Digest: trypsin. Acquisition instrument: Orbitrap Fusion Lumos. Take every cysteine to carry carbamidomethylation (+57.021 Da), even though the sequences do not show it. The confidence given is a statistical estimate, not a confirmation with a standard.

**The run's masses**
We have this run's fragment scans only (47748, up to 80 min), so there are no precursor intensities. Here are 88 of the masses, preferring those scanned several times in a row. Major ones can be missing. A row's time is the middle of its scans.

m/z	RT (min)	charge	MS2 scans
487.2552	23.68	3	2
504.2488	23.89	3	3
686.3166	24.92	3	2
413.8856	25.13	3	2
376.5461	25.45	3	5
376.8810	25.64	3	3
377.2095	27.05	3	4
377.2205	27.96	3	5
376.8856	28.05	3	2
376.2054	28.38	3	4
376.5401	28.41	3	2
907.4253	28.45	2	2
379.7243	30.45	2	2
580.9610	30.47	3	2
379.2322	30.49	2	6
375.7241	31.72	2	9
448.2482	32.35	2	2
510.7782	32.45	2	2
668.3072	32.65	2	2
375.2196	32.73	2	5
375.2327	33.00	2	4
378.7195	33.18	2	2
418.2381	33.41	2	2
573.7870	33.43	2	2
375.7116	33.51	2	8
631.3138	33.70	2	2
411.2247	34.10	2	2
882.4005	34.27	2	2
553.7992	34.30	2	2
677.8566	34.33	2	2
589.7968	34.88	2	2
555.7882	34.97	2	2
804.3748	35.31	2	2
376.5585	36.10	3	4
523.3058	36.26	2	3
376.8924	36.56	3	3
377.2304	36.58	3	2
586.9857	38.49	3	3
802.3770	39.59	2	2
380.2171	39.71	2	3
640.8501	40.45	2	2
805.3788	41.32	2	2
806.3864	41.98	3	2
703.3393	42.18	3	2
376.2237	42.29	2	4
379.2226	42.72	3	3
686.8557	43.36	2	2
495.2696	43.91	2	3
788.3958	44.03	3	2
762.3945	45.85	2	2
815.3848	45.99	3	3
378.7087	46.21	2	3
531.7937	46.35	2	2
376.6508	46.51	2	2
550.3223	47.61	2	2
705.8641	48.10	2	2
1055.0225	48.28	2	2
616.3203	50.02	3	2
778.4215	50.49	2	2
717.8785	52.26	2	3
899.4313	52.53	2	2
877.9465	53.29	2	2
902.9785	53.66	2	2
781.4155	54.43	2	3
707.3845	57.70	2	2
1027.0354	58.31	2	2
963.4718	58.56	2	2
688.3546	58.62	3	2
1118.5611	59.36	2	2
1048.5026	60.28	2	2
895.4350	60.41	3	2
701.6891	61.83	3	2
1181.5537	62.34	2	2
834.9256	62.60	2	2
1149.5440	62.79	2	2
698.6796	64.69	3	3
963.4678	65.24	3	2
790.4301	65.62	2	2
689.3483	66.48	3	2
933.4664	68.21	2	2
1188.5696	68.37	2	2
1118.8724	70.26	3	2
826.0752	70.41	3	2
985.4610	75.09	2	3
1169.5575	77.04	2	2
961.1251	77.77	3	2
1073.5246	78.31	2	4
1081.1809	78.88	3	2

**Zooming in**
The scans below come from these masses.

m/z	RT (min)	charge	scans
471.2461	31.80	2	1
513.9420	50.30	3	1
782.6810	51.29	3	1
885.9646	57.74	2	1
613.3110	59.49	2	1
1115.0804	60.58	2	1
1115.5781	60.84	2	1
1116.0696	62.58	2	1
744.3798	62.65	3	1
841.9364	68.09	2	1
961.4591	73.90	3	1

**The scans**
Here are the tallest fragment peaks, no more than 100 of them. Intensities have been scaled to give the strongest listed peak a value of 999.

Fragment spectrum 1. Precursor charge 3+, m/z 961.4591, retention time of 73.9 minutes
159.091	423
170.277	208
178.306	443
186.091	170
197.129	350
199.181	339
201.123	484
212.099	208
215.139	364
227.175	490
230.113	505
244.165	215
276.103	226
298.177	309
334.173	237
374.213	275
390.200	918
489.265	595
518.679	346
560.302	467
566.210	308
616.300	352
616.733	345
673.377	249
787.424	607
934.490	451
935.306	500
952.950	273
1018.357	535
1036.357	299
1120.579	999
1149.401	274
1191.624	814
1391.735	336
Explained peaks:
- y4, 390.200
- y5, 489.265
- y6, 560.302
- y7, 673.377
- y8, 787.424
- y9, 934.490
- y10, 1120.579
- y11, 1191.624
- y13, 1391.735
- b2, 276.103
- b8, 935.306
- b9, 1036.357
- b9-H2O, 1018.357
- int TL-H2O, 197.129
- int LS, 201.123
- int TL, 215.139
- int TQ, 230.113
- imm. W, 159.091
Candidate: M(ox)QDQDDDATLTQLSLAWFNLAVGGEK
Conf.: 0.90

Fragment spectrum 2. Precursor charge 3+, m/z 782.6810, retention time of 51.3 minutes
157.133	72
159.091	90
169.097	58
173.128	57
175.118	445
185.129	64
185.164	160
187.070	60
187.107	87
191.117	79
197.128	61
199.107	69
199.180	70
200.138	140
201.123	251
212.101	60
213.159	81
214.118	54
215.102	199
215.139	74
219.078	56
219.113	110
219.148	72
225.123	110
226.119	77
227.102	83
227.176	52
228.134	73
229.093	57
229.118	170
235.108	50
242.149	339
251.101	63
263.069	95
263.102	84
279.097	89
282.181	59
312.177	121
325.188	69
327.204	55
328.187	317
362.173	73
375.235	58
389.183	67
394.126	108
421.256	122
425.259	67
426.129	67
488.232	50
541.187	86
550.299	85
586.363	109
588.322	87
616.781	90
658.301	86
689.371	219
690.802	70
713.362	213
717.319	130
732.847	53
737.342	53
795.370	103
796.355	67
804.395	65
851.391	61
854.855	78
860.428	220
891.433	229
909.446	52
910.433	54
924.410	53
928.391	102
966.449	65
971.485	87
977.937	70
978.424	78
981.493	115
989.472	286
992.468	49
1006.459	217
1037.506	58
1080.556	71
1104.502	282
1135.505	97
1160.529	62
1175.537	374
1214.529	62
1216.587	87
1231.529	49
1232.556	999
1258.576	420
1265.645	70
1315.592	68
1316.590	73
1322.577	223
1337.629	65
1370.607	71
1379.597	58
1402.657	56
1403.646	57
Explained peaks:
- y1, 175.118
- y2, 312.177
- y3, 425.259
- y4, 588.322
- y5, 689.371
- y6, 804.395
- y7, 891.433
- y8, 1006.459
- y9, 1135.505
- y10, 1232.556
- y10^2+, 616.781
- y11, 1379.597
- b2, 215.102
- b3, 328.187
- y10-H2O, 1214.529
- y11-CH4SO, 1315.592
- b11-H2O, 1322.577
- a2, 187.107
- int VFN(deam), 362.173
- int N(deam)YD, 394.126
- y11-CH4SO 13C, 1316.590
Candidate: VN(deam)IVFN(deam)YDM(ox)PEDSDTYLHR
Conf.: 0.90
Next best: VN(deam)IVFNYDM(ox)PEDSDTYLHR picked at isotope +1 (prob. 0.10)
The 1 Da shift has two readings: isotope or deamidation.

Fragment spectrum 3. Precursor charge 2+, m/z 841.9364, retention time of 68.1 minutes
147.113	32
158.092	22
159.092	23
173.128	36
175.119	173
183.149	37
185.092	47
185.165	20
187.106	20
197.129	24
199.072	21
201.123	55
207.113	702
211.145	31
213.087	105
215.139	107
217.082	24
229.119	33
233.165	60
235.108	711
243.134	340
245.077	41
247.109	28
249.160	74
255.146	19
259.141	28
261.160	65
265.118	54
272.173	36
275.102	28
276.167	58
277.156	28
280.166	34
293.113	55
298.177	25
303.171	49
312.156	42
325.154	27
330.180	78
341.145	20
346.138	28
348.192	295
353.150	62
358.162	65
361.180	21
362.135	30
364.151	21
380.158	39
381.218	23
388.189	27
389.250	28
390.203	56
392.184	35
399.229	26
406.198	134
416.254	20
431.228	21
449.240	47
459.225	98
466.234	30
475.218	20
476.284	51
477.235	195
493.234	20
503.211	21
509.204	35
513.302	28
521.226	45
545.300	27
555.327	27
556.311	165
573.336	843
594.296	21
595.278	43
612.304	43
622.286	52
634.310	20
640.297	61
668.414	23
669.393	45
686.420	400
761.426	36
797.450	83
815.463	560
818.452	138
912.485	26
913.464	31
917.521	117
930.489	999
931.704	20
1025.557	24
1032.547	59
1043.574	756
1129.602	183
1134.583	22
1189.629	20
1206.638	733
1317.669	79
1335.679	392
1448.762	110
Explained peaks:
- y1, 175.119
- y2, 276.167
- y3, 389.250
- y4, 476.284
- y5, 573.336
- y6, 686.420
- y7, 815.463
- y8, 930.489
- y9, 1043.574
- y10, 1206.638
- y11, 1335.679
- y12, 1448.762
- b2, 235.108
- b3, 348.192
- b4, 477.235
- b5, 640.297
- y1-NH3, 158.092
- y2-NH3, 259.141
- y5-H2O, 555.327
- y5-NH3, 556.311
- y6-H2O, 668.414
- y6-NH3, 669.393
- y7-H2O, 797.450
- y7-H2O^2+, 399.229
- y8-H2O, 912.485
- y8-NH3, 913.464
- y9-H2O, 1025.557
- y11-H2O, 1317.669
- b3-H2O, 330.180
- b4-H2O, 459.225
- b5-H2O, 622.286
- a2, 207.113
- a4, 449.240
- a5, 612.304
- int SL-CO, 173.128
- int LP-CO, 183.149
- int PS, 185.092
- int LT-H2O, 197.129
- int SL, 201.123
- int LP, 211.145
- int LT, 215.139
- int DE-CO, 217.082
- int ID, 229.119
- int FL-CO, 233.165
- int LE, 243.134
- int DE, 245.077
- int YI-CO, 249.160
- int FL, 261.160
- int EY-CO, 265.118
- int EY-H2O, 275.102
- int YI, 277.156
- int LPS-H2O, 280.166
- int EY, 293.113
- int LPS, 298.177
- int IDE, 358.162
- int LEY-H2O, 388.189
- int FLE, 390.203
- int YID, 392.184
- int LEY, 406.198
- int EYID, 521.226
Candidate: SFLEYIDELPSLTR
Conf.: 0.99

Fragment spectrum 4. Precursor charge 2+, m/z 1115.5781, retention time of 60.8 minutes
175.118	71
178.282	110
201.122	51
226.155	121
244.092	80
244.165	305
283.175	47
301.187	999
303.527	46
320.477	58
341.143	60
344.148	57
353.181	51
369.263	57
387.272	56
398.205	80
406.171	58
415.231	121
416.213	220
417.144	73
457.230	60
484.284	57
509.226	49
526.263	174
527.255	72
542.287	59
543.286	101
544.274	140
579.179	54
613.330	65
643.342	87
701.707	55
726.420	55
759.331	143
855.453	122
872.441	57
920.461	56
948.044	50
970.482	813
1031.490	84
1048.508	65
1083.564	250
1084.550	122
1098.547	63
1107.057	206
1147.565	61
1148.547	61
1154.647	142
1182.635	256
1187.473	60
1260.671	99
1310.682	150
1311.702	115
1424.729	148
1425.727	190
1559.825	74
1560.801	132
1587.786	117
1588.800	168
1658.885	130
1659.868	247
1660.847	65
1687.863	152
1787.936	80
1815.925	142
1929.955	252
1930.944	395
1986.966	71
Explained peaks:
- y2, 244.165
- y3, 301.187
- y4, 416.213
- y5, 544.274
- y6, 643.342
- y8, 920.461
- y9, 1048.508
- y10, 1147.565
- y11, 1260.671
- b3, 369.263
- b4, 484.284
- b5, 613.330
- b6, 726.420
- b7, 855.453
- b8, 970.482
- b9, 1083.564
- b9^2+, 542.287
- b10, 1182.635
- b11, 1310.682
- b12, 1424.729
- b13, 1587.786
- b16, 1929.955
- b17, 1986.966
- y2-H2O, 226.155
- y3-H2O, 283.175
- y4-H2O, 398.205
- y5-NH3, 527.255
- y9-NH3, 1031.490
- a10, 1154.647
- p-NH3^2+, 1107.057
- int QN(deam), 244.092
- int QNY, 406.171
- int EDLV, 457.230
- b12 13C, 1425.727
- b13 13C, 1588.800
- b16 13C, 1930.944
Candidate: VLRDELEDLVQNYVQN(deam)GPK
Conf.: 0.95

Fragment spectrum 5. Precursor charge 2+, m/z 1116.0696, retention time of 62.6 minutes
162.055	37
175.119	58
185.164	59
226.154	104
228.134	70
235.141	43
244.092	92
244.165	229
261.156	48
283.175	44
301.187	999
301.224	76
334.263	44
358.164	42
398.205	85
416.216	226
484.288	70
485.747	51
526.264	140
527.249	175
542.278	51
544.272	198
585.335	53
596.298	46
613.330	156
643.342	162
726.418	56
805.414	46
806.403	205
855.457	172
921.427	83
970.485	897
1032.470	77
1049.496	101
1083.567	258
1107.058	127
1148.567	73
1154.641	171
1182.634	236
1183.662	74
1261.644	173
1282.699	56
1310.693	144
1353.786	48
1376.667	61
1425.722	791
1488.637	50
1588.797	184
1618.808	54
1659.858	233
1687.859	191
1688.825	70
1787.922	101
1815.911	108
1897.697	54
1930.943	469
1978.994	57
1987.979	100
Relative to scan 4, this peptide measures about 0.98 Da heavier. Recurring here: scan 4's b9, b10, b11, y2, y3, y4, y5 and y6. Moved by the same mass: scan 4's b12 to 1425.722, b13 to 1588.797, b16 to 1930.943, b17 to 1987.979, y8 to 921.427.
Explained peaks:
- y2, 244.165
- y3, 301.187
- y4, 416.216
- y5, 544.272
- y6, 643.342
- y7, 806.403
- y8, 921.427
- y9, 1049.496
- y10, 1148.567
- y11, 1261.644
- y12, 1376.667
- y14, 1618.808
- b4, 484.288
- b5, 613.330
- b6, 726.418
- b7, 855.457
- b8, 970.485
- b9, 1083.567
- b10, 1182.634
- b11, 1310.693
- b12, 1425.722
- b13, 1588.797
- b14, 1687.859
- b15, 1815.911
- b16, 1930.943
- b17, 1987.979
- y2-H2O, 226.154
- y3-H2O, 283.175
- y4-H2O, 398.205
- y5-NH3, 527.249
- y9-NH3, 1032.470
- b5-NH3, 596.298
- a2, 185.164
- a5, 585.335
- a10, 1154.641
- a11, 1282.699
- a14, 1659.858
- a15, 1787.922
- p-H2O^2+, 1107.058
- int VQ, 228.134
- int QN(deam), 244.092
- int DEL, 358.164
Candidate: VLRDELEDLVQN(deam)YVQN(deam)GPK
Conf.: 0.99

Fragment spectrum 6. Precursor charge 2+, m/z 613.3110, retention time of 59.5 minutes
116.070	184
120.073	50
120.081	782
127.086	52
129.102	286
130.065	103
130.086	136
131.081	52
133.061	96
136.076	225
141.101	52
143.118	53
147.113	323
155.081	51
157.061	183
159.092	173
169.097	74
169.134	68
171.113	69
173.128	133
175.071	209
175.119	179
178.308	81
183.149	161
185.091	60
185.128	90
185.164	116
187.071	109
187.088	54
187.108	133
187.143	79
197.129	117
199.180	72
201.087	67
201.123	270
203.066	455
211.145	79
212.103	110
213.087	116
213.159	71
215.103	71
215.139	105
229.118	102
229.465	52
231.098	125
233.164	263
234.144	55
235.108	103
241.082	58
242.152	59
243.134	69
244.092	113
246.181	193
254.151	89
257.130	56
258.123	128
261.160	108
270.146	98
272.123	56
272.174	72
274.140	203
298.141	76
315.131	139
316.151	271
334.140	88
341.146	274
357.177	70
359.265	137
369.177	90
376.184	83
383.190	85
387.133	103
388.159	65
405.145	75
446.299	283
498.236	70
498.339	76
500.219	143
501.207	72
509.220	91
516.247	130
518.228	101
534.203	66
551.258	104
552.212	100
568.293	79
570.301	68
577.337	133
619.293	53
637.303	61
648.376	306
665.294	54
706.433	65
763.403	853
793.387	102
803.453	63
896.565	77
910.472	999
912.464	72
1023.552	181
Explained peaks:
- y1, 147.113
- y2, 246.181
- y3, 359.265
- y4, 446.299
- y5, 577.337
- y6, 648.376
- y7, 763.403
- y8, 910.472
- y9, 1023.552
- b2, 203.066
- b3, 316.151
- y1-H2O, 129.102
- y1-NH3, 130.086
- b3-H2O, 298.141
- a2, 175.071
- int FDA, 334.140
- int DAMS, 405.145
- imm. F, 120.081
Candidate: SDIFDAMSLVK
Conf.: 0.99

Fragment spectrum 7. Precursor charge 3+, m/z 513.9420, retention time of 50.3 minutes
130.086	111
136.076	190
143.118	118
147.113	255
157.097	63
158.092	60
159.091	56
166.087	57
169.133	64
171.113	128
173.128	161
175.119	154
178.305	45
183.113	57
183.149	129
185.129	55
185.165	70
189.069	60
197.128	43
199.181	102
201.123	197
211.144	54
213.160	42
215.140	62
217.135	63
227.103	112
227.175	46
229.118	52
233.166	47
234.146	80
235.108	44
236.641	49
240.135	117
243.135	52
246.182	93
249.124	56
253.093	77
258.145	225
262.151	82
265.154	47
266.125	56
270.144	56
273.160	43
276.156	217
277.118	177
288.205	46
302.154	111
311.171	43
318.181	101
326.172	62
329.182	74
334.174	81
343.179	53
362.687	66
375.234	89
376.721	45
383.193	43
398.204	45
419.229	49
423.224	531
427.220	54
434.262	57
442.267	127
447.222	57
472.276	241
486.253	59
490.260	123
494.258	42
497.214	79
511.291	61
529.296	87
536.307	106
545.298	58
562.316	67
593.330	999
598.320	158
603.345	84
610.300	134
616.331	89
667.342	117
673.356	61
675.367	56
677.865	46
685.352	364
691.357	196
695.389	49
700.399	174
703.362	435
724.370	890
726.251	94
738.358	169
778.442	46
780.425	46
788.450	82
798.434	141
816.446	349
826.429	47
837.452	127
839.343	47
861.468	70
Explained peaks:
- y1, 147.113
- y2, 276.156
- y3, 423.224
- y4, 536.307
- y5, 593.330
- y6, 724.370
- y6^2+, 362.687
- y7, 837.452
- y7^2+, 419.229
- b2, 258.145
- b3, 329.182
- b4, 442.267
- b5, 529.296
- b5^2+, 265.154
- b6, 616.331
- b7, 703.362
- b8, 816.446
- y1-NH3, 130.086
- b2-H2O, 240.135
- b3-H2O, 311.171
- b5-H2O, 511.291
- b6-H2O, 598.320
- b7-H2O, 685.352
- b7-H2O^2+, 343.179
- b8-H2O, 798.434
- a7, 675.367
- a8, 788.450
- int GI-CO, 143.118
- int GI, 171.113
- int LS-CO, 173.128
- int LS-H2O, 183.113
- int AL, 185.129
- int MG, 189.069
- int LS, 201.123
- int FE-CO, 249.124
- int FE, 277.118
- int LMG, 302.154
- int GIF, 318.181
- int GIFE, 447.222
Candidate: KEALSSSLMGIFEK
Conf.: 0.99

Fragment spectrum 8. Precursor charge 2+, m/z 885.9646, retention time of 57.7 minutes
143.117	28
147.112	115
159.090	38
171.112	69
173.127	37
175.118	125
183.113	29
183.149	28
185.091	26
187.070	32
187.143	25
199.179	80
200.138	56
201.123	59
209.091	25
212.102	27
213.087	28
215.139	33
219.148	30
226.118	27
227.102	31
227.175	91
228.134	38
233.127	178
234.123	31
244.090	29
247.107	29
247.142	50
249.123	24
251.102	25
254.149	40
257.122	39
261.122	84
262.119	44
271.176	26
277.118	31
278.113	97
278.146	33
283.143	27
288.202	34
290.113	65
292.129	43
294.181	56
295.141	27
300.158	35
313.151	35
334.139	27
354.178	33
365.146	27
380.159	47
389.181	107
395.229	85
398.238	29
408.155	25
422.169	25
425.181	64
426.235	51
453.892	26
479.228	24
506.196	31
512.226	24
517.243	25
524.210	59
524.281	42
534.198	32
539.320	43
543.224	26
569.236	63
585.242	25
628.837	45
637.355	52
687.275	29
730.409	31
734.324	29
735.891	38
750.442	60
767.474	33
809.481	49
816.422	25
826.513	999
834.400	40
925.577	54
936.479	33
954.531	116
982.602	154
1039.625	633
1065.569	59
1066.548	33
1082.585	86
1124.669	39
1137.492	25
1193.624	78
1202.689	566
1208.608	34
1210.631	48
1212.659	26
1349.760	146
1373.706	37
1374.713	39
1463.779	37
Explained peaks:
- y1, 175.118
- y2, 288.202
- y8, 826.513
- y9, 925.577
- y10, 982.602
- y11, 1039.625
- y12, 1202.689
- y13, 1349.760
- y14, 1463.779
- b4, 422.169
- b5, 569.236
- y2-NH3, 271.176
- y8-NH3, 809.481
- b3-H2O, 290.113
- int LI-CO, 199.179
- int LI, 227.175
- int NF-CO, 234.123
- int SY, 251.102
- int GVP, 254.149
- int NF, 262.119
- int YN, 278.113
- int PGSA, 313.151
- int SYN, 365.146
- int YNF, 425.181
- int PGSAL, 426.235
- int PGSALI, 539.320
Candidate: GSYNFYGGVPGSALILR
Conf.: 0.99

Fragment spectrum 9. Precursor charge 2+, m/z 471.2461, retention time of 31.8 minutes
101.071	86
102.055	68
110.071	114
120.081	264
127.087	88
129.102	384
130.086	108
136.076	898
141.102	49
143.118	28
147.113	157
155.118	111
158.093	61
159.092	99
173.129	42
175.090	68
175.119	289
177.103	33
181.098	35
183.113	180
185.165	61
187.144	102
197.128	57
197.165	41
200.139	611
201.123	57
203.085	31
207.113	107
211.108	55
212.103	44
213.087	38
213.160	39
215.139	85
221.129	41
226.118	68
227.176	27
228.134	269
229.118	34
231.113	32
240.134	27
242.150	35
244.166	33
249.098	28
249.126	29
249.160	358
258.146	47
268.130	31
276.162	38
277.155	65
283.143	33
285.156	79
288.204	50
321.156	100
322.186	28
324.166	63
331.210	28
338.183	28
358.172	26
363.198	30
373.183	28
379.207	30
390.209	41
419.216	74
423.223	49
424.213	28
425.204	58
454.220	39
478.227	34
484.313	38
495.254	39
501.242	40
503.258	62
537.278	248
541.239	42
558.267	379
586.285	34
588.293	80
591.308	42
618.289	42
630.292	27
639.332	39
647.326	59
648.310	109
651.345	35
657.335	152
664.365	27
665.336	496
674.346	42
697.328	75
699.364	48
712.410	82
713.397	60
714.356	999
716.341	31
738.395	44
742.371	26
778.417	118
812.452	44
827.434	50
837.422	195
Explained peaks:
- y1, 175.119
- y2, 338.183
- y3, 501.242
- y4, 558.267
- y5, 657.335
- y6, 714.356
- y7, 827.434
- b2, 228.134
- b3, 285.156
- y1-NH3, 158.093
- y2-NH3, 321.156
- y4-NH3, 541.239
- y6-NH3, 697.328
- b2-NH3, 211.108
- b3-NH3, 268.130
- a2, 200.139
- imm. Y, 136.076
Candidate: NLGVGYYR
Conf.: 0.99

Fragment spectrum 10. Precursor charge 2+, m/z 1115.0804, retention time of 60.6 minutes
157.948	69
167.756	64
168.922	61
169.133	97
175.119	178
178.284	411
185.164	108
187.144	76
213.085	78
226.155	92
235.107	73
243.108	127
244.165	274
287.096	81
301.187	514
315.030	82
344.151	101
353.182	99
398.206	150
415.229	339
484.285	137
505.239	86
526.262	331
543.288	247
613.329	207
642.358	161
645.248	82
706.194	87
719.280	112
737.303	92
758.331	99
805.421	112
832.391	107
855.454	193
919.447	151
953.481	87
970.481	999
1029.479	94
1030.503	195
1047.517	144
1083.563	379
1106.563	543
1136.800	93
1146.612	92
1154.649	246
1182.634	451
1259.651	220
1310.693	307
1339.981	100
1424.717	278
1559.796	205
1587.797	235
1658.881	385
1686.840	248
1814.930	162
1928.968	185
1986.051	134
Relative to scan 4, the neutral mass is about 1.00 Da lighter. Recurring here: that scan's b8, b9, b10, b11, b12, b13, y2 and y3. Shifted by that mass: scan 4's b16 to 1928.968, y5 to 543.288, y6 to 642.358, y9 to 1047.517.
Explained peaks:
- y2, 244.165
- y3, 301.187
- y4, 415.229
- y5, 543.288
- y6, 642.358
- y7, 805.421
- y9, 1047.517
- b4, 484.285
- b5, 613.329
- b7, 855.454
- b8, 970.481
- b9, 1083.563
- b10, 1182.634
- b11, 1310.693
- b12, 1424.717
- b13, 1587.797
- b15, 1814.930
- b16, 1928.968
- y2-H2O, 226.155
- y4-NH3, 398.206
- y5-NH3, 526.262
- y9-NH3, 1030.503
- a2, 185.164
- a13, 1559.796
- p-NH3^2+, 1106.563
- int QN, 243.108
- int VQNY, 505.239
Candidate: VLRDELEDLVQNYVQNGPK
Conf.: 0.99

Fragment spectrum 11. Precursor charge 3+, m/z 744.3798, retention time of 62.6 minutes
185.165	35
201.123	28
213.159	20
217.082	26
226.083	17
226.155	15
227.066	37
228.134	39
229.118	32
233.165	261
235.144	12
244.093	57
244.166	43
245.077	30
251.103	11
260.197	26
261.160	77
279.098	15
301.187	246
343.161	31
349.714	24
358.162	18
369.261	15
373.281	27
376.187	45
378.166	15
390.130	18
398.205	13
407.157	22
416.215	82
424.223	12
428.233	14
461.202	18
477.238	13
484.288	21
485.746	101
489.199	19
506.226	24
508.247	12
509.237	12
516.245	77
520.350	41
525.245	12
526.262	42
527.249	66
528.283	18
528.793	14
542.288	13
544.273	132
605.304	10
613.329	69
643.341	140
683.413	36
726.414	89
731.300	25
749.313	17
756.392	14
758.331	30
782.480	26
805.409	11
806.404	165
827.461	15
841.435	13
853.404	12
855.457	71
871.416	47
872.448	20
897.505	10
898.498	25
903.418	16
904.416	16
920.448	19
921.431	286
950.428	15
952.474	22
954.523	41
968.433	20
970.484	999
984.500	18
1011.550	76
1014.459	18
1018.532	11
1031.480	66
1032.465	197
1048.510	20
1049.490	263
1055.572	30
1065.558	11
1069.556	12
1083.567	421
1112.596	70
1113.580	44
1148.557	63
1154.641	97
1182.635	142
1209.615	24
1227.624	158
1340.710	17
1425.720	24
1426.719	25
The same neutral mass as scan 5, at another charge and at about the same time. The peaks in common include scan 5's y3, y4, y5, y6, y7, y8, y9 and y10.
Explained peaks:
- y2, 244.166
- y3, 301.187
- y4, 416.215
- y5, 544.273
- y6, 643.341
- y7, 806.404
- y8, 921.431
- y9, 1049.490
- y9^2+, 525.245
- y10, 1148.557
- b2, 213.159
- b3, 369.261
- b4, 484.288
- b5, 613.329
- b6, 726.414
- b7, 855.457
- b7^2+, 428.233
- b8, 970.484
- b8^2+, 485.746
- b9, 1083.567
- b9^2+, 542.288
- b10, 1182.635
- b12, 1425.720
- y2-H2O, 226.155
- y4-H2O, 398.205
- y5-NH3, 527.249
- y9-NH3, 1032.465
- b8-H2O, 952.474
- b9-H2O, 1065.558
- a2, 185.165
- a7, 827.461
- a9, 1055.572
- a10, 1154.641
- int DL-CO, 201.123
- int DE-CO, 217.082
- int DE-H2O, 227.066
- int VQ, 228.134
- int DL, 229.118
- int QN(deam), 244.093
- int DE, 245.077
- int N(deam)Y-CO, 251.103
- int N(deam)Y, 279.098
- int VQN(deam), 343.161
- int DEL, 358.162
- int N(deam)YV, 378.166
- int QN(deam)Y, 407.157
- int VQN(deam)Y, 506.226
- b12 13C, 1426.719
Candidate: VLRDELEDLVQN(deam)YVQN(deam)GPK
Conf.: 0.98

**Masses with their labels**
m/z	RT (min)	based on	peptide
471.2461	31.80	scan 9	NLGVGYYR
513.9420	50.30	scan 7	KEALSSSLMGIFEK
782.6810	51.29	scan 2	VN(deam)IVFN(deam)YDM(ox)PEDSDTYLHR
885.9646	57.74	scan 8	GSYNFYGGVPGSALILR
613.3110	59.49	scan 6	SDIFDAMSLVK
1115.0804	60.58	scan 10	VLRDELEDLVQNYVQNGPK
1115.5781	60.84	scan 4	VLRDELEDLVQNYVQN(deam)GPK
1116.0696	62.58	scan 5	VLRDELEDLVQN(deam)YVQN(deam)GPK
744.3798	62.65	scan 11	VLRDELEDLVQN(deam)YVQN(deam)GPK
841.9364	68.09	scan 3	SFLEYIDELPSLTR
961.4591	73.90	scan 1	M(ox)QDQDDDATLTQLSLAWFNLAVGGEK